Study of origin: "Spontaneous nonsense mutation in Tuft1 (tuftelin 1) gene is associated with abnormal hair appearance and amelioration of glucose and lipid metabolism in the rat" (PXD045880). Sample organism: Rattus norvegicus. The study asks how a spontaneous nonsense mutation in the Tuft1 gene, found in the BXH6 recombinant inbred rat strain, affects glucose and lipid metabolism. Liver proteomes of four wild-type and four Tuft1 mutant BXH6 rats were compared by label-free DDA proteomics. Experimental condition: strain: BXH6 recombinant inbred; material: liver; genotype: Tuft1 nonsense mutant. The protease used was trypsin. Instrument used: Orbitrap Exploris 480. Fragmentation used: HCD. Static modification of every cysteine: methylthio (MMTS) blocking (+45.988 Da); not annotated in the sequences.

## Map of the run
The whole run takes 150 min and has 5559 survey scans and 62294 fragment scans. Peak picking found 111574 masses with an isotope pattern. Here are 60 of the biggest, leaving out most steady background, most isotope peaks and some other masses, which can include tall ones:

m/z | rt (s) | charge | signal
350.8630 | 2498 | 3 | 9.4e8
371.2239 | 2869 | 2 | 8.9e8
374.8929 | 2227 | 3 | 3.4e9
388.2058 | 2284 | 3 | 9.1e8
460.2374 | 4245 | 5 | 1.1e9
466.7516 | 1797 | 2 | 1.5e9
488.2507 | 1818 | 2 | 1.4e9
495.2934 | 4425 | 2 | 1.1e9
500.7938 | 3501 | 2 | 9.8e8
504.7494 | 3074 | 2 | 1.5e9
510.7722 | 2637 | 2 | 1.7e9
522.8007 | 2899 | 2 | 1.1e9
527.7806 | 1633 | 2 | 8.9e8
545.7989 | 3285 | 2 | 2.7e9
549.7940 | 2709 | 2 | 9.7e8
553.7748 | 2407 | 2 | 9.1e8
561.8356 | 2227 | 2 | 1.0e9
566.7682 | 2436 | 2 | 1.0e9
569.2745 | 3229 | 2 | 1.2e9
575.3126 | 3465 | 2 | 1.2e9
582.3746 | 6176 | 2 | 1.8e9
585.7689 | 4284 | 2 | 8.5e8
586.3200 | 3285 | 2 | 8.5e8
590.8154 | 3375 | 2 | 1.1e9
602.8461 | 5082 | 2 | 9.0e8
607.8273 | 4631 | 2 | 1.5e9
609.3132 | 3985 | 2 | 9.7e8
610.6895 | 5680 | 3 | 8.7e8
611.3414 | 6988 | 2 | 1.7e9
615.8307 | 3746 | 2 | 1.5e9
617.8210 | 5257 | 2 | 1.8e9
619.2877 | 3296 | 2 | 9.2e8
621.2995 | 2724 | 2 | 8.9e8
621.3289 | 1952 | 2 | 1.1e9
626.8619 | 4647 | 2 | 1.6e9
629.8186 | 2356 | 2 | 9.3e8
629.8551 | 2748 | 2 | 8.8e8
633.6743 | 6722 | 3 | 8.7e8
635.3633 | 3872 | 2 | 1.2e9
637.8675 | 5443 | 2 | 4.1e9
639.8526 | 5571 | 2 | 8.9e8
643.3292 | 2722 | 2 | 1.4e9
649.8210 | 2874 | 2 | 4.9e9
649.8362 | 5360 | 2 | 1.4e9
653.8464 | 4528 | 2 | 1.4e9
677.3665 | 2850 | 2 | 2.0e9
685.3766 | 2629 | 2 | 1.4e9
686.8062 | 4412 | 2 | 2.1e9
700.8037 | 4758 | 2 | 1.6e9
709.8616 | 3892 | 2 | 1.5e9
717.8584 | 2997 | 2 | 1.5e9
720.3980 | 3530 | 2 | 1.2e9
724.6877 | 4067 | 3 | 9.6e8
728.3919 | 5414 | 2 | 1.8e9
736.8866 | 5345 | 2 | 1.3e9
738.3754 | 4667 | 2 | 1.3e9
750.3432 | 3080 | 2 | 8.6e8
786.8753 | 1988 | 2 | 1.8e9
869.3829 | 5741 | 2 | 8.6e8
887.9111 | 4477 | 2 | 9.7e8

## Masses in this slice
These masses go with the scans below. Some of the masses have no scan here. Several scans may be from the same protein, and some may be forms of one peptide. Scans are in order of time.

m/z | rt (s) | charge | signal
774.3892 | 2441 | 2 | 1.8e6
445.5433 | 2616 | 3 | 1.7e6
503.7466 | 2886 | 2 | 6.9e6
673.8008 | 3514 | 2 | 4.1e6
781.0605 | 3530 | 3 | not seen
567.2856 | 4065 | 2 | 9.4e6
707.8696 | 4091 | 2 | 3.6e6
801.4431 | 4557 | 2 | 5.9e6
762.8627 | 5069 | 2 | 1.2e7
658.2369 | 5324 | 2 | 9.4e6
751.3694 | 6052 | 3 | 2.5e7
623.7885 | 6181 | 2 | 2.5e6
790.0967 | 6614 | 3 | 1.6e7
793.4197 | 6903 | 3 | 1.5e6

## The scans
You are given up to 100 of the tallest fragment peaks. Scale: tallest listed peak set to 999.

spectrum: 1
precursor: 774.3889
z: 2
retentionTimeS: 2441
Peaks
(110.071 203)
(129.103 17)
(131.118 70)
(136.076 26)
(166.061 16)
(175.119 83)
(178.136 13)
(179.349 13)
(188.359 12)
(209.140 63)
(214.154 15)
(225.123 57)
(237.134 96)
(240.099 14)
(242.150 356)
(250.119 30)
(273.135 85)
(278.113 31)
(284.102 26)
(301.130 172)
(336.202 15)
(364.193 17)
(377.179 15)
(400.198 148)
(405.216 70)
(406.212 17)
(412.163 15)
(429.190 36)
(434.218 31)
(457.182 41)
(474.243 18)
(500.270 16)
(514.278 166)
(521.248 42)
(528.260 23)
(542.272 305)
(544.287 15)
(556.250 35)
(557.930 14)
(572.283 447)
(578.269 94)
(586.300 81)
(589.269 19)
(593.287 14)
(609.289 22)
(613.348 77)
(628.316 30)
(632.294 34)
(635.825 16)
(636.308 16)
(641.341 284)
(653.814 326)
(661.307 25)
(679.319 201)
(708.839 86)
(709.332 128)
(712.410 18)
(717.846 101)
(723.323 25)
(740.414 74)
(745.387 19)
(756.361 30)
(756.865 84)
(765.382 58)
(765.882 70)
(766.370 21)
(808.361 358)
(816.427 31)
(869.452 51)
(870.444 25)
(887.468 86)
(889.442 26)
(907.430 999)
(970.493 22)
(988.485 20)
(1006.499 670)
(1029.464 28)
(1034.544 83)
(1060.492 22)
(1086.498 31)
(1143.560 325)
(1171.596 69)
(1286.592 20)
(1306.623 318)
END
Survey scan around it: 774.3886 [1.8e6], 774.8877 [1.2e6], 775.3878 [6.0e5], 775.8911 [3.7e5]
Assigned peaks: y1 +R = 175.119, y4 +MGA = 434.218, y5 +S = 521.248, y6 +G = 578.269, y7 +T = 679.319, y8 +E = 808.361, y9 +V = 907.430, y10 +V = 1006.499, y11 +H = 1143.560, y11++ = 572.283, y12 +Y = 1306.623, y12++ = 653.814, y13++ +Q = 717.846, b2 +IQ = 242.150, b3 +Y = 405.216, b4 +H = 542.272, b5 +V = 641.341, b6 +V = 740.414, b7 +E = 869.452, b8 +T = 970.493, y7-H2O = 661.307, y10-H2O = 988.485, y13-H2O++ = 708.839, y13-NH3++ = 709.332, b2-NH3 = 225.123, a2 = 214.154, a4 = 514.278, a5 = 613.348, a6 = 712.410, parent-H2O++ = 765.382, internal HV-CO = 209.140, internal HV = 237.134, internal YH-CO = 273.135, internal YH = 301.130, internal HVV = 336.202, internal YHV = 400.198, internal QYH = 429.190, internal QYHV = 528.260, immonium H = 110.071, immonium Y = 136.076, parent-H2O++ iso1 = 765.882
ID: IQYHVVETGSMGAR
Match confidence: 99%

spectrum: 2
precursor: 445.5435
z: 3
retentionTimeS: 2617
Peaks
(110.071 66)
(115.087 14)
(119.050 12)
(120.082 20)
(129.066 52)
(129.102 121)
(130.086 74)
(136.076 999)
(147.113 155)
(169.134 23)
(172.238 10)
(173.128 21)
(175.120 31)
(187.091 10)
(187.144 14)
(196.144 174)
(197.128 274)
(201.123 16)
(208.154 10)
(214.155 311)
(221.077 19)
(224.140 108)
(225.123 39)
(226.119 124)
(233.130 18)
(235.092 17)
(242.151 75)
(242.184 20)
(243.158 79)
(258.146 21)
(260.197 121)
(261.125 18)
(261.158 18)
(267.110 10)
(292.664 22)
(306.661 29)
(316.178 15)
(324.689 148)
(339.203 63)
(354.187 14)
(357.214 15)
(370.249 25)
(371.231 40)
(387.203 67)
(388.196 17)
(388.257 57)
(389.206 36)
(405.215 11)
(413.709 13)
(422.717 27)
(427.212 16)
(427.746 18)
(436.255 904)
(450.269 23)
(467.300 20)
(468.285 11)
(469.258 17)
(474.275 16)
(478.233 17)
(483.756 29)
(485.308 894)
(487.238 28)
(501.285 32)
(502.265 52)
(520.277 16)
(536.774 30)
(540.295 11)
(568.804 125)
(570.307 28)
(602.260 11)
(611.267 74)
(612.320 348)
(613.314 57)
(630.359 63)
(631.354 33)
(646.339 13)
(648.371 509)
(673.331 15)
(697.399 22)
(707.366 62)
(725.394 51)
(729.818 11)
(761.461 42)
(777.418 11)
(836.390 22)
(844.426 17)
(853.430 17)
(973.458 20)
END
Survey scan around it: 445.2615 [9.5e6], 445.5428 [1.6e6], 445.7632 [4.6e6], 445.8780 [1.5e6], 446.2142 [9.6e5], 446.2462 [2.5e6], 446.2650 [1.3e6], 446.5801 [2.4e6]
Assigned peaks: y1 +R = 175.120, y3 +FF = 469.258, y4 +T = 570.307, y5 +H = 707.366, y5++ = 354.187, y6 +H = 844.426, y6++ = 422.717, y7++ +E = 487.238, y8++ +V = 536.774, y9++ +C = 611.267, y6-H2O++ = 413.709, y7-H2O++ = 478.233, a2 = 235.092, immonium H = 110.071, immonium F = 120.082
ID: ICVEHHTFFR
Match confidence: 90%
Likely also present: QIYPQLK (2+), giving y1 = 147.113, b2 = 242.151, y2 = 260.197, y3 = 388.257, b3 = 405.215, y4 = 485.308, b4 = 502.265, y5 = 648.371, y6 = 761.461

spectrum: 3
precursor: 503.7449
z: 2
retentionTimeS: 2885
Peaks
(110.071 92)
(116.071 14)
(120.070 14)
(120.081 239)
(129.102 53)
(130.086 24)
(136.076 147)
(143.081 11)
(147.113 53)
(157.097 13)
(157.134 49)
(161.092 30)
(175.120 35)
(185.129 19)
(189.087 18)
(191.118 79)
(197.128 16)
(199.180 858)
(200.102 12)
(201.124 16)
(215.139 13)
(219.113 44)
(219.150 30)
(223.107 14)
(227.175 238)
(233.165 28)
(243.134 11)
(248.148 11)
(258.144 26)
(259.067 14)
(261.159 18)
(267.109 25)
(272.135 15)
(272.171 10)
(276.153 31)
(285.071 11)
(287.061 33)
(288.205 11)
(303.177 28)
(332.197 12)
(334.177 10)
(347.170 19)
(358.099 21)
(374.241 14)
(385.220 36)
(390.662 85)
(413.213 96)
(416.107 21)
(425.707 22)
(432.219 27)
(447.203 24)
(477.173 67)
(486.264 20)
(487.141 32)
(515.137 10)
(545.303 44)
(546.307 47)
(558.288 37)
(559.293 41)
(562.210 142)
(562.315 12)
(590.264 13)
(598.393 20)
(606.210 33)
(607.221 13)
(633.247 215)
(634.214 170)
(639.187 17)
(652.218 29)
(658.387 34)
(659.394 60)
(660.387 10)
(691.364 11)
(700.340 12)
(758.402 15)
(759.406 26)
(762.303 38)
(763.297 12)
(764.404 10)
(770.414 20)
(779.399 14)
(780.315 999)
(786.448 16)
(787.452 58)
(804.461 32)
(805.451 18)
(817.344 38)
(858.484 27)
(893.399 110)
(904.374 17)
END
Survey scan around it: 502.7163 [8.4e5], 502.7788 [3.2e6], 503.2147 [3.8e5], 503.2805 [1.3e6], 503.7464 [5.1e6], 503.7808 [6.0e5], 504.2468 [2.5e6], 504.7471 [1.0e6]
Assigned peaks: y1 +K = 147.113, y2 +E = 276.153, y3 +H = 413.213, y4 +C = 562.210, y5 +A = 633.247, y6 +F = 780.315, y6++ = 390.662, y7 +I = 893.399, y7++ = 447.203, b2 +LI = 227.175, b3 +F = 374.241, y1-H2O = 129.102, y1-NH3 = 130.086, y2-H2O = 258.144, y6-H2O = 762.303, a2 = 199.180, internal IF-CO = 233.165, internal CH-CO = 259.067, internal IF = 261.159, internal HE = 267.109, internal CH = 287.061, internal IFA = 332.197, internal ACH = 358.099, internal CHE = 416.107, internal ACHE = 487.141, immonium H = 110.071, immonium F = 120.081
ID: LIFACHEK
Match confidence: 99%
Likely also present: FAQLIEQR (2+), giving y1 = 175.120, b2 = 219.113, y2 = 303.177, b3 = 347.170, y3 = 432.219, y4 = 545.303, y5 = 658.387, y6 = 786.448

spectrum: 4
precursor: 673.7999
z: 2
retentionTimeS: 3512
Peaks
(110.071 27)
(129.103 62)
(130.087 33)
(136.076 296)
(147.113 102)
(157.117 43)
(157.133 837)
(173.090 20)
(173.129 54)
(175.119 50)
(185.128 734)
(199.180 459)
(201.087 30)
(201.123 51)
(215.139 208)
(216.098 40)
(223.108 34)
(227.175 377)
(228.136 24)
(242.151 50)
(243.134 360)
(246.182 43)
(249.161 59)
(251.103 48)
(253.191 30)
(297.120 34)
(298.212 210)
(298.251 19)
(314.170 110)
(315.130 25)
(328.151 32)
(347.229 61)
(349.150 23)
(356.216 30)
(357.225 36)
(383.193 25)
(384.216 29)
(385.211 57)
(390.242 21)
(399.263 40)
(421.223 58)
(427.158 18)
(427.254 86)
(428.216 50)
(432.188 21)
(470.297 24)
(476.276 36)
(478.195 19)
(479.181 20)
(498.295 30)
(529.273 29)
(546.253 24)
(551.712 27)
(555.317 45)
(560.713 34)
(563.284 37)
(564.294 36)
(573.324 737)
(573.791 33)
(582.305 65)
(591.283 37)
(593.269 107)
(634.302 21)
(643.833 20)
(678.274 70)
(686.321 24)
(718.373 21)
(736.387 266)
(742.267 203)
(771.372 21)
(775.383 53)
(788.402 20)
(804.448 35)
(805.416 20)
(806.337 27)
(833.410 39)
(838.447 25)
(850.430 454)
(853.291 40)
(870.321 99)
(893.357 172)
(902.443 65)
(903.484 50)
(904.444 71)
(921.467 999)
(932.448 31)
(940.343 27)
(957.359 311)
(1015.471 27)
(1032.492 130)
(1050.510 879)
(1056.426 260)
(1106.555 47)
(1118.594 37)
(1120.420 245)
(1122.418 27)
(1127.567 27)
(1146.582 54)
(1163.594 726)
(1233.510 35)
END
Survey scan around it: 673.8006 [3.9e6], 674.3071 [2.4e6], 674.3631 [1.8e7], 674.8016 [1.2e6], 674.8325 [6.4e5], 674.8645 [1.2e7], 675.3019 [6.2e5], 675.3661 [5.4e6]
Assigned peaks: y1 +R = 175.119, y3 +VM[+15.9949] = 421.223, y5 +GD = 593.269, y6 +C = 742.267, y7 +Q = 870.321, y8 +S = 957.359, y8++ = 479.181, y9 +Y = 1120.420, y9++ = 560.713, y10 +L = 1233.510, b2 +IL = 227.175, b3 +Y = 390.242, y3-CH4SO = 357.225, y5-CH4SO = 529.273, y6-CH4SO = 678.274, y7-NH3 = 853.291, y7-NH3++ = 427.158, y8-CH4SO = 893.357, y8-NH3 = 940.343, y9-CH4SO = 1056.426, y9-H2O++ = 551.712, a2 = 199.180, immonium Y = 136.076
ID: ILYSQCGDVM[+15.9949]R
Match confidence: 99%

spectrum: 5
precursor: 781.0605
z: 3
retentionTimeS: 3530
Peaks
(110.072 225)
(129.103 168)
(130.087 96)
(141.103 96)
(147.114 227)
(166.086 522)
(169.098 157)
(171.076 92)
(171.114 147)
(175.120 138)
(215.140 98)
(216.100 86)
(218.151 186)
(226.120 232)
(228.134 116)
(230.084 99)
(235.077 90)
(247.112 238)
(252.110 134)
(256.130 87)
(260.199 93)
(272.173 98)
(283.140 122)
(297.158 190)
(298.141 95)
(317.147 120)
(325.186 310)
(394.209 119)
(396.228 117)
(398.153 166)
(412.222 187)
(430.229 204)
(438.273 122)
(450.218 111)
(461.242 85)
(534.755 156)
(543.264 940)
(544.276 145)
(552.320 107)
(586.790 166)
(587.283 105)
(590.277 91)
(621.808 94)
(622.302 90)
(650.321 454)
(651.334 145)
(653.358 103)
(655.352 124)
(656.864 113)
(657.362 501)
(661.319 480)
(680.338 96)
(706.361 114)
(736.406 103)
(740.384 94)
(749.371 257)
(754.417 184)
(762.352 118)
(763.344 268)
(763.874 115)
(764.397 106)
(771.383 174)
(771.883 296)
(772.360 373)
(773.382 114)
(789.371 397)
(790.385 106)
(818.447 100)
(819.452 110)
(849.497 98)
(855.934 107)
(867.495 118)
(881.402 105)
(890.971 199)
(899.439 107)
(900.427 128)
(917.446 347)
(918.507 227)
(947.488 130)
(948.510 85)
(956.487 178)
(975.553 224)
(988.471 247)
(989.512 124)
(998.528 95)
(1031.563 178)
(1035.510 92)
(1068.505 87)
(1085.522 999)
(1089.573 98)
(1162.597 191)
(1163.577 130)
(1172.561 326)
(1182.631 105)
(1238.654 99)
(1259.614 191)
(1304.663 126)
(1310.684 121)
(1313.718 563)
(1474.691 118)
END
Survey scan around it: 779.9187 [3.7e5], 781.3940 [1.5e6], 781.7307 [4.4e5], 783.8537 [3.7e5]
Assigned peaks: y1 +K = 147.114, y2 +A = 218.151, y4 +NE = 461.242, y5 +E = 590.277, y6 +A = 661.319, y7 +Q = 789.371, y8 +Q = 917.446, y9 +A = 988.471, y10 +P = 1085.522, y10++ = 543.264, y11 +S = 1172.561, y11++ = 586.790, y12 +S = 1259.614, y14 +NT = 1474.691, y18++ = 956.487, b2 +LG = 171.114, b5 +STA = 430.229, b7 +PQ = 655.352, b8 +V = 754.417, b9 +L = 867.495, y1-H2O = 129.103, y1-NH3 = 130.087, y7-NH3 = 772.360, y8-H2O = 899.439, y8-NH3 = 900.427, y8-H2O++ = 450.218, y10-NH3 = 1068.505, y10-NH3++ = 534.755, y18-H2O++ = 947.488, b5-H2O = 412.222, b8-H2O = 736.406, b9-H2O = 849.497, b13-H2O = 1238.654, internal SPA = 256.130, internal APQ = 297.158, internal GSTA = 317.147, internal PQV = 325.186, internal APQV = 396.228, internal PQVL = 438.273, internal PQVLN = 552.320
ID: LGSTAPQVLNTSSPAQQAENEAK
Match confidence: 99%

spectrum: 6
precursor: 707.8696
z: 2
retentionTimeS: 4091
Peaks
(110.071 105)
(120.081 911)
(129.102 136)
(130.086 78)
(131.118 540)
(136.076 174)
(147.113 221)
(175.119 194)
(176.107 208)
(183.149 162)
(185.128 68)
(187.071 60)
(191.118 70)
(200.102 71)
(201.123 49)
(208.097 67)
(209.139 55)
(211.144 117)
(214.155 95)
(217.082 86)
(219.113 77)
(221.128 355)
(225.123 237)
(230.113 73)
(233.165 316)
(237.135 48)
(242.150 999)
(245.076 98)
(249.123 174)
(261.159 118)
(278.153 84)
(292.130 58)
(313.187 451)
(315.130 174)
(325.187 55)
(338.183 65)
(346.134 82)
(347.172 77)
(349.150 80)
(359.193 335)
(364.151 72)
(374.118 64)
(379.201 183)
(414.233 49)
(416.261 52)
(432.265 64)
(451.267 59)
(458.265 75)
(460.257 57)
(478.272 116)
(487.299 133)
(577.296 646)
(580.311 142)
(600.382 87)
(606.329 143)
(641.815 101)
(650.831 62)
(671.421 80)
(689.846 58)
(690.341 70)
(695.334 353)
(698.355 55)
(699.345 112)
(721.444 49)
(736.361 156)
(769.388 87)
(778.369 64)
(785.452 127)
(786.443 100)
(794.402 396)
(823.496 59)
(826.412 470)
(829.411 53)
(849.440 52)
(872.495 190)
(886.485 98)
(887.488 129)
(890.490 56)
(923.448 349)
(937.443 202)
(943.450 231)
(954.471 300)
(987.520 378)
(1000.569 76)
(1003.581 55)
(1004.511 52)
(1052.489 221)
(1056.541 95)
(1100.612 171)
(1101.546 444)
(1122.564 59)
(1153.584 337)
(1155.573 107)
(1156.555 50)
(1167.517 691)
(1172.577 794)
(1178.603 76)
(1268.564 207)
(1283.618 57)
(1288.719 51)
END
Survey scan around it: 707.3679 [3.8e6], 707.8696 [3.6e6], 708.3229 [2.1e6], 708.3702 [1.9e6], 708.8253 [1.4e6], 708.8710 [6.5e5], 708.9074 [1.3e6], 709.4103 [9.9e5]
Assigned peaks: y1 +R = 175.119, y3 +QL = 416.261, y4 +A = 487.299, y5 +L = 600.382, y6 +A = 671.421, y8 +SN = 872.495, y9 +D = 987.520, y10 +L = 1100.612, b2 +AD = 187.071, b3 +Q = 315.130
ID: ADQLDSNALAQLR
Match confidence: 90%
Likely also present: LQAFQGYQVTMK (2+), giving y1 = 147.113, b2 = 242.150, y2 = 278.153, b3 = 313.187, y3 = 379.201, b4 = 460.257, y4 = 478.272, y5 = 606.329, y6 = 769.388, y7 = 826.412, y8 = 954.471, y9 = 1101.546, y10 = 1172.577

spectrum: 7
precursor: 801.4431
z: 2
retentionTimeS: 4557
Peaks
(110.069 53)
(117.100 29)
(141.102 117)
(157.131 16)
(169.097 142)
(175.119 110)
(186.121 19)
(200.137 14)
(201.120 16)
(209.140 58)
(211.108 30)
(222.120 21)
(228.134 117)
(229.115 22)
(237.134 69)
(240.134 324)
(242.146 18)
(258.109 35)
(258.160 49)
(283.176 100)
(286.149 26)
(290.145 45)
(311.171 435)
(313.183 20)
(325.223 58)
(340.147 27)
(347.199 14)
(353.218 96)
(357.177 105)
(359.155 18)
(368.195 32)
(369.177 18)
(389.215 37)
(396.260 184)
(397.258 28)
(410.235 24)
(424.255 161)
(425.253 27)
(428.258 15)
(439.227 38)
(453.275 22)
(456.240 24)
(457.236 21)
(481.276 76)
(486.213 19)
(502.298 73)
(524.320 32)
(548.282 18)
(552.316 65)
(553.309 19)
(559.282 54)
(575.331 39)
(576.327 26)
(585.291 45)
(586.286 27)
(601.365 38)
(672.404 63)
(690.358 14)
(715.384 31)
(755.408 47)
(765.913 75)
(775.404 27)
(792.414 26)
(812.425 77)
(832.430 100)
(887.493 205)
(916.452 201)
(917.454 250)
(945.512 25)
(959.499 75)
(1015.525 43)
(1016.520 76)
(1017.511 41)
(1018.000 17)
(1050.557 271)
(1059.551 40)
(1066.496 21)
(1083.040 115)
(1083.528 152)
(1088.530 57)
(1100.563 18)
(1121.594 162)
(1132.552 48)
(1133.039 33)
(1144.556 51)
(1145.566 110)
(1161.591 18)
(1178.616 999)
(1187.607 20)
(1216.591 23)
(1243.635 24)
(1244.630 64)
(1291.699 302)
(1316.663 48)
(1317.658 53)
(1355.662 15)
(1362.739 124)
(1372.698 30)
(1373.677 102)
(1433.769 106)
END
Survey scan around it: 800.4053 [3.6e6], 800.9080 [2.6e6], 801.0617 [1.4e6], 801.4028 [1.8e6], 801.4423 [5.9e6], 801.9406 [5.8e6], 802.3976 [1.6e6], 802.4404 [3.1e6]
Assigned peaks: y1 +R = 175.119, y2 +D = 290.145, y3 +V = 389.215, y4 +L = 502.298, y5 +V = 601.365, y6 +A = 672.404, y8 +SQ = 887.493, y9 +Y = 1050.557, y10 +A = 1121.594, y11 +G = 1178.616, y12 +I = 1291.699, y13 +A = 1362.739, y14 +A = 1433.769, y15++ +P = 765.913, b2 +AP = 169.097, b3 +A = 240.134, b4 +A = 311.171, b5 +I = 424.255, b6 +G = 481.276, b7 +A = 552.316, b8 +Y = 715.384, b12 = 1100.563, y11-NH3 = 1161.591, a2 = 141.102, a4 = 283.176, a5 = 396.260, a7 = 524.320, internal PAAI = 353.218
ID: APAAIGAYSQAVLVDR
Match confidence: 99%
Likely also present: WVEQNLGPQFVER (2+), giving y6 = 775.404, y7 = 832.430, y8 = 945.512, y9 = 1059.551, y11 = 1316.663

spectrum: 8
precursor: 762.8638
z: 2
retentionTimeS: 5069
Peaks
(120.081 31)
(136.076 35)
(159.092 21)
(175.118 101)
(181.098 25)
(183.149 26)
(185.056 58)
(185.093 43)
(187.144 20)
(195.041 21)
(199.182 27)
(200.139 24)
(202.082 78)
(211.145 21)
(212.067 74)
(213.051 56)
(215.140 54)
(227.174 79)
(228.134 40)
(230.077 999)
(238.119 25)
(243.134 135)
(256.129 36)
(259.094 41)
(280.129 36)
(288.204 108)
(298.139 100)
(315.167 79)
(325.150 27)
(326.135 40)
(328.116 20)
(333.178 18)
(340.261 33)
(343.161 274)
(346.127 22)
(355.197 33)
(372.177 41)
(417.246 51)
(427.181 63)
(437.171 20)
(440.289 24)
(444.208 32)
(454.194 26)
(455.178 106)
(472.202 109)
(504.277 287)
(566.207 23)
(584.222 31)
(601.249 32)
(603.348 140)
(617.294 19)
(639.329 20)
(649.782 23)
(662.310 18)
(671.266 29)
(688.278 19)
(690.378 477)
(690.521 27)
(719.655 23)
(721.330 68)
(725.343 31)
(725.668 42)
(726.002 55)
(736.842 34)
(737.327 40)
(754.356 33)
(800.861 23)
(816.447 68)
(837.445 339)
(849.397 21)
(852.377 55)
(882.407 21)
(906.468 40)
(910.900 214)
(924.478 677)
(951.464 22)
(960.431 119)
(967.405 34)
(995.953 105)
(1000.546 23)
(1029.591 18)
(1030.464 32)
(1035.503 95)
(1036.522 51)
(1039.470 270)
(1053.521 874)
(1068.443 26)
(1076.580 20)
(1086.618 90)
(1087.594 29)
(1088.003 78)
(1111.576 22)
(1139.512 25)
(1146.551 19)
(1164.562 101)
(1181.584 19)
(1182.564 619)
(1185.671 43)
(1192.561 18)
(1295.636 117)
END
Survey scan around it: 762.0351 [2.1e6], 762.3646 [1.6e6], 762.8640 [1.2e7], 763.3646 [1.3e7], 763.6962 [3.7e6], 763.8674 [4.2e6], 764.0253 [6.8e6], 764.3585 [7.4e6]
Assigned peaks: y1 +R = 175.118, y2 +L = 288.204, y3 +E = 417.246, y4 +S = 504.277, y5 +V = 603.348, y6 +S = 690.378, y7 +F = 837.445, y8 +S = 924.478, y9 +E = 1053.521, y10 +E = 1182.564, y11 +L = 1295.636, b2 +DN = 230.077, b3 +L = 343.161, b4 +E = 472.202, b5 +E = 601.249, b6 +S = 688.278, y8-H2O = 906.468, y9-H2O = 1035.503, y10-H2O = 1164.562, b2-H2O = 212.067, b2-NH3 = 213.051, b3-H2O = 325.150, b3-NH3 = 326.135, b4-H2O = 454.194, b4-NH3 = 455.178, b5-NH3 = 584.222, a2 = 202.082, a3 = 315.167, a4 = 444.208, parent-NH3++ = 754.356, internal NL-CO = 200.139, internal LE-CO = 215.140, internal NL = 228.134, internal LE = 243.134, internal EE = 259.094, internal EES-H2O = 328.116, internal EES = 346.127, internal LEE = 372.177, immonium F = 120.081
ID: DNLEESFSVSELR
Match confidence: 99%

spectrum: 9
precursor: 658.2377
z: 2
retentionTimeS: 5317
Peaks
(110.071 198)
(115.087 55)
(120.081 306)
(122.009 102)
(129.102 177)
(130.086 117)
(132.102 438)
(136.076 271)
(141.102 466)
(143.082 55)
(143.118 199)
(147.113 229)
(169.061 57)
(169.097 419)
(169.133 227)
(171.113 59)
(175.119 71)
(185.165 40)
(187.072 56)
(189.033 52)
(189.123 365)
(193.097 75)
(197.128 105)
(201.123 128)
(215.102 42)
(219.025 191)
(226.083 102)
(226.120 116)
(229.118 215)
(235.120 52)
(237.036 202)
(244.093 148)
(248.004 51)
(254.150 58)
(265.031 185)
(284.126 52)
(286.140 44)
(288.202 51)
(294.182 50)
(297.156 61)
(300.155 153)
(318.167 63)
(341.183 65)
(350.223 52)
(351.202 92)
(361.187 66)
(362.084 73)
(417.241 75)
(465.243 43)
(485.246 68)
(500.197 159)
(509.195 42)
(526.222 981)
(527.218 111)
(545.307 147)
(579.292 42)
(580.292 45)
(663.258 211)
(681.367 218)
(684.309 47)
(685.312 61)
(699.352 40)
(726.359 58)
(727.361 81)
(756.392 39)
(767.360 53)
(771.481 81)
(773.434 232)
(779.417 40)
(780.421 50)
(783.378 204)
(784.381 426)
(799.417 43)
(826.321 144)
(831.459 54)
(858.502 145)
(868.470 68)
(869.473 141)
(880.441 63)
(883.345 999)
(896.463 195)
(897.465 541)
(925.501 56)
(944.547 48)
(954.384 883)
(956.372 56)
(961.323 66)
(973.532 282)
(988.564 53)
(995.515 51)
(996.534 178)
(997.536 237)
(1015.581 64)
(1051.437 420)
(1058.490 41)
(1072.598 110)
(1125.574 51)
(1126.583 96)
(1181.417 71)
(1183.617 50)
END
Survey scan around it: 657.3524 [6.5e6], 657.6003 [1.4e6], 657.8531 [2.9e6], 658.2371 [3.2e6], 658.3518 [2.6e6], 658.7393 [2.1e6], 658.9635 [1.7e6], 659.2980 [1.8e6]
Assigned peaks: y1 +K = 147.113, y2 +F = 294.182, y3 +G = 351.202, y4 +C = 500.197, y5 +Y = 663.258, y6 +Y = 826.321, y7 +G = 883.345, y8 +A = 954.384, y9 +P = 1051.437, y9++ = 526.222, b2 +CD = 265.031, b3 +P = 362.084, y1-H2O = 129.102, y1-NH3 = 130.086, a1 = 122.009, a2 = 237.036, internal PAG = 226.120, internal DPA = 284.126, immonium F = 120.081, immonium Y = 136.076
ID: CDPAGYYCGFK
Match confidence: 99%

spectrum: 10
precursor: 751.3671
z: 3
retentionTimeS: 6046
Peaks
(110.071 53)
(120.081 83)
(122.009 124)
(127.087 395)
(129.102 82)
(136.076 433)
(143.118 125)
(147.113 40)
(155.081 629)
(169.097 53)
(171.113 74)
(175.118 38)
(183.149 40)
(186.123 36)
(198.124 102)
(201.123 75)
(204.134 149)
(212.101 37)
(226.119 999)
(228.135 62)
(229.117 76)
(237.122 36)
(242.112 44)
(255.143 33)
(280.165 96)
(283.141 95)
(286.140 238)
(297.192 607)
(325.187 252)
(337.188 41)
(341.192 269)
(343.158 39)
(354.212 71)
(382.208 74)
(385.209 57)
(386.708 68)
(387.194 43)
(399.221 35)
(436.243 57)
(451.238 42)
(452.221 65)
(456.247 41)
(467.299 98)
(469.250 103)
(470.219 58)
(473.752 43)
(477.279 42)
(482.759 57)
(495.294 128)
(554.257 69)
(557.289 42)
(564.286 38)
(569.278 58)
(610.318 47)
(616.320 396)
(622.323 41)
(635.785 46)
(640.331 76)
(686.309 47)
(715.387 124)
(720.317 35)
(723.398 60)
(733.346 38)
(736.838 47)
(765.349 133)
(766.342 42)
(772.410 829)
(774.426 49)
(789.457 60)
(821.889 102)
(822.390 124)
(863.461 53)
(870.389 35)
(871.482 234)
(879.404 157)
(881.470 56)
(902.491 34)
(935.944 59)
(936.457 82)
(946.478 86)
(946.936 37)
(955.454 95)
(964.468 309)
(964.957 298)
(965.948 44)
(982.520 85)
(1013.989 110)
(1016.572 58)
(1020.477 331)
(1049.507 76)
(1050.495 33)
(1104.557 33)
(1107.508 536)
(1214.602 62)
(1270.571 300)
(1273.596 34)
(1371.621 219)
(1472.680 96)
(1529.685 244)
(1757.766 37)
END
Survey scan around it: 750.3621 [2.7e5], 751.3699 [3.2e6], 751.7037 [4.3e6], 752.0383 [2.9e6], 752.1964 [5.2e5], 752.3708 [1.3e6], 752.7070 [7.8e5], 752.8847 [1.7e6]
Assigned peaks: y1 +K = 147.113, y2 +G = 204.134, y3 +H = 341.192, y4 +Q = 469.250, y5 +F = 616.320, y6 +V = 715.387, y7 +G = 772.410, y7++ = 386.708, y8 +V = 871.482, y8++ = 436.243, y9 +C = 1020.477, y10 +S = 1107.508, y10++ = 554.257, y11 +Y = 1270.571, y11++ = 635.785, y12 +T = 1371.621, y12++ = 686.309, y13++ +T = 736.838, y14 +G = 1529.685, y14++ = 765.349, y15++ +L = 821.889, y16++ +D = 879.404, y17++ +I = 935.944, y19++ +VG = 1013.989, y20++ +A = 1049.507, b2 +GP = 155.081, b3 +A = 226.119, b4 +V = 325.187, b5 +G = 382.208, b6 +I = 495.294, b7 +D = 610.318, b8 +L = 723.398, b10 +GT = 881.470, b11 +T = 982.520, y1-H2O = 129.102, y2-H2O = 186.123, y4-H2O = 451.238, y4-NH3 = 452.221, y16-H2O++ = 870.389, y18-H2O++ = 955.454, b6-H2O = 477.279, b10-H2O = 863.461, b13-H2O = 1214.602, a2 = 127.087, a3 = 198.124, a4 = 297.192, a5 = 354.212, a6 = 467.299, internal AV-CO = 143.118, internal PA = 169.097, internal AV = 171.113, internal ID-CO = 201.123, internal AVG = 228.135, internal ID = 229.117, internal GID = 286.140, internal VGID = 385.209, internal GIDL = 399.221, immonium H = 110.071, immonium F = 120.081, immonium Y = 136.076, y15++ iso1 = 822.390
ID: GPAVGIDLGTTYSCVGVFQHGK
Match confidence: 99%

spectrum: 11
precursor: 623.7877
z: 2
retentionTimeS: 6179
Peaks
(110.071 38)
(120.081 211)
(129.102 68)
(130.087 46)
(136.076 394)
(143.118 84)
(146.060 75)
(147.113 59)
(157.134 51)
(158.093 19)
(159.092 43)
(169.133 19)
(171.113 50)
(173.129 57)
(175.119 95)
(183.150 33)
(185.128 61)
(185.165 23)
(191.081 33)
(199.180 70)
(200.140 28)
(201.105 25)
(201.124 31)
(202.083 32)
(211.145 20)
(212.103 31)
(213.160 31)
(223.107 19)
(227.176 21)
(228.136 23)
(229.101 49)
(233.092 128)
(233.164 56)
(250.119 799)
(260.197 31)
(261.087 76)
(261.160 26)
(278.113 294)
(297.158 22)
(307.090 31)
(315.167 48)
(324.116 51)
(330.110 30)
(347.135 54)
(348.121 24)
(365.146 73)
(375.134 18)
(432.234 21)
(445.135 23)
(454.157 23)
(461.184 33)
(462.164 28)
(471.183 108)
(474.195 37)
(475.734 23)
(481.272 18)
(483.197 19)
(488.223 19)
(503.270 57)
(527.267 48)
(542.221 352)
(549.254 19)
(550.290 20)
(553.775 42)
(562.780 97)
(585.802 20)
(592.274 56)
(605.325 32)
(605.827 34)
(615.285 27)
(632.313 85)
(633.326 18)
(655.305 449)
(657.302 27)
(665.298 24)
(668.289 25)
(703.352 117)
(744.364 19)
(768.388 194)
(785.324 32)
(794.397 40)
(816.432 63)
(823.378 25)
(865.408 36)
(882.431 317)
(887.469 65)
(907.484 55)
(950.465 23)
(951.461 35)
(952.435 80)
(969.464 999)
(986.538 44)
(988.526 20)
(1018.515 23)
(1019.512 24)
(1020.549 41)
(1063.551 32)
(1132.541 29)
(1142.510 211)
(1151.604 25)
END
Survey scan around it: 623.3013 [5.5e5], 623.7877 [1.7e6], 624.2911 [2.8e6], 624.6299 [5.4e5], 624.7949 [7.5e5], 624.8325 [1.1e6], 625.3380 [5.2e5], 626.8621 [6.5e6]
Assigned peaks: y1 +R = 175.119, y2 +C = 324.116, y3 +F = 471.183, y4 +A = 542.221, y5 +L = 655.305, y6 +L = 768.388, y7 +N = 882.431, y8 +S = 969.464, b2 +NY = 278.113, b3 +S = 365.146, b5 +NL = 592.274, y1-NH3 = 158.093, y2-NH3 = 307.090, y3-NH3 = 454.157, y7-NH3 = 865.408, y8-H2O = 951.461, y8-NH3 = 952.435, b2-NH3 = 261.087, b3-H2O = 347.135, b3-NH3 = 348.121, b4-NH3 = 462.164, a2 = 250.119, internal LA-CO = 157.134, internal LA = 185.128, internal LL-CO = 199.180, internal NL-CO = 200.140, internal SN = 202.083, internal LL = 227.176, internal NL = 228.136, internal SNL-H2O = 297.158, internal SNL = 315.167, immonium F = 120.081, immonium Y = 136.076
ID: NYSNLLAFCR
Match confidence: 99%

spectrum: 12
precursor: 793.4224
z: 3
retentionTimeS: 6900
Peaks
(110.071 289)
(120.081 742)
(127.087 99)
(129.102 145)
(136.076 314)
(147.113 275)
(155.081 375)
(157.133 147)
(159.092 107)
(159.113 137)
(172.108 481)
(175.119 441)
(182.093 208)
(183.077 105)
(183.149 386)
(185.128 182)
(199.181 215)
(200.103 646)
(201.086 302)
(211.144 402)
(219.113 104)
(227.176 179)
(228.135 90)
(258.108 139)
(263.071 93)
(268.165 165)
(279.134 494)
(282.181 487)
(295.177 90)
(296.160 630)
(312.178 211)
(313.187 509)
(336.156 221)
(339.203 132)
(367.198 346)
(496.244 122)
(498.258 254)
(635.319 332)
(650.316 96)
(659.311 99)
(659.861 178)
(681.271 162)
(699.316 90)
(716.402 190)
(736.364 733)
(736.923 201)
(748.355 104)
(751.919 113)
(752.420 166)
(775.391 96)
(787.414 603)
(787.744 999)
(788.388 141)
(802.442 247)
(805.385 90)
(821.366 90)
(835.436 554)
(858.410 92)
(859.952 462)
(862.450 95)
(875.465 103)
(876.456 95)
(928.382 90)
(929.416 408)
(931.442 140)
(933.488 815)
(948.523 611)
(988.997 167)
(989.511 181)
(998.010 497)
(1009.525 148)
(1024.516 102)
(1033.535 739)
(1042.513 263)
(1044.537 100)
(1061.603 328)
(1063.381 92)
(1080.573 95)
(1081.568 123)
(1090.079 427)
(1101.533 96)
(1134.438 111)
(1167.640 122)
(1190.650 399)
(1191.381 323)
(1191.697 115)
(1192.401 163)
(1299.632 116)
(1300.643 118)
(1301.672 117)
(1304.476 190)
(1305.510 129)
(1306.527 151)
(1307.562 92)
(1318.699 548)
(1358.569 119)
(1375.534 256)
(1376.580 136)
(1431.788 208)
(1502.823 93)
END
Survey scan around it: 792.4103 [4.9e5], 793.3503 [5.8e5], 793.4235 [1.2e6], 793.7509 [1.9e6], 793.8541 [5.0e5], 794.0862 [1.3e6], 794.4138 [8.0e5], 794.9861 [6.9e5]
Assigned peaks: y1 +R = 175.119, y2 +H = 312.178, y3 +W = 498.258, y4 +H = 635.319, y5 +T = 736.364, y6 +V = 835.436, y7 +L = 948.523, y8 +I = 1061.603, y9 +E = 1190.650, y10 +Q = 1318.699, y10++ = 659.861, y11 +I = 1431.788, y11++ = 716.402, y12 +A = 1502.823, y12++ = 751.919, y13++ +T = 802.442, y14++ +D = 859.952, y15++ +F = 933.488, y16++ +E = 998.010, y17++ +A = 1033.535, y18++ +L = 1090.079, b2 +QA = 200.103, b3 +L = 313.187, y10-NH3 = 1301.672, y16-H2O++ = 988.997, y16-NH3++ = 989.511, y17-H2O++ = 1024.516, y18-NH3++ = 1081.568, b2-H2O = 182.093, b2-NH3 = 183.077, b3-H2O = 295.177, b3-NH3 = 296.160, b4-NH3 = 367.198, b5-NH3 = 496.244, b8-H2O = 858.410, b10-H2O = 1042.513, b12-H2O = 1299.632, a2 = 172.108, parent-H2O+++ = 787.414, parent-NH3+++ = 787.744, internal AL-CO = 157.133, internal AL = 185.128, internal IL-CO = 199.181, internal AE = 201.086, internal IL = 227.176, internal QE = 258.108, immonium H = 110.071, immonium F = 120.081, immonium W = 159.092, y12++ iso1 = 752.420, b12-H2O iso1 = 1300.643
ID: QALAEFDTAIQEILVTHWHR
Match confidence: 90%

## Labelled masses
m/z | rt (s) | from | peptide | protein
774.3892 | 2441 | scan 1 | IQYHVVETGSMGAR | Tm9sf2
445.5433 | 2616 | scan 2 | ICVEHHTFFR | Farp2
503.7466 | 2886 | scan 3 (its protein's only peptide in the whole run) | LIFACHEK | S100a9 (rests on one peptide)
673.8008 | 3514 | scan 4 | ILYSQCGDVM[+15.9949]R | Myl6
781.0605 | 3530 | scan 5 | LGSTAPQVLNTSSPAQQAENEAK | Nsfl1c
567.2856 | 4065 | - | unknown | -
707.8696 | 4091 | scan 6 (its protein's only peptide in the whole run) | ADQLDSNALAQLR | Tnfaip8l1 (rests on one peptide)
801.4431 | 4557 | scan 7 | APAAIGAYSQAVLVDR | Rida
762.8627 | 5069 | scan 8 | DNLEESFSVSELR | Lactb2
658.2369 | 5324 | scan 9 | CDPAGYYCGFK | Psma6
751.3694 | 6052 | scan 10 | GPAVGIDLGTTYSCVGVFQHGK | Hspa8
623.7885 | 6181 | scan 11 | NYSNLLAFCR | Mtx2
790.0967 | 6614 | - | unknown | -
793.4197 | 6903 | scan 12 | QALAEFDTAIQEILVTHWHR | Lactb2

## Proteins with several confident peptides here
- Scans 8 and 12: 2 peptides of Endoribonuclease LACTB2 (Lactb2, Q561R9). These scans cover residues 61-80 and 230-242 of its 288 residues.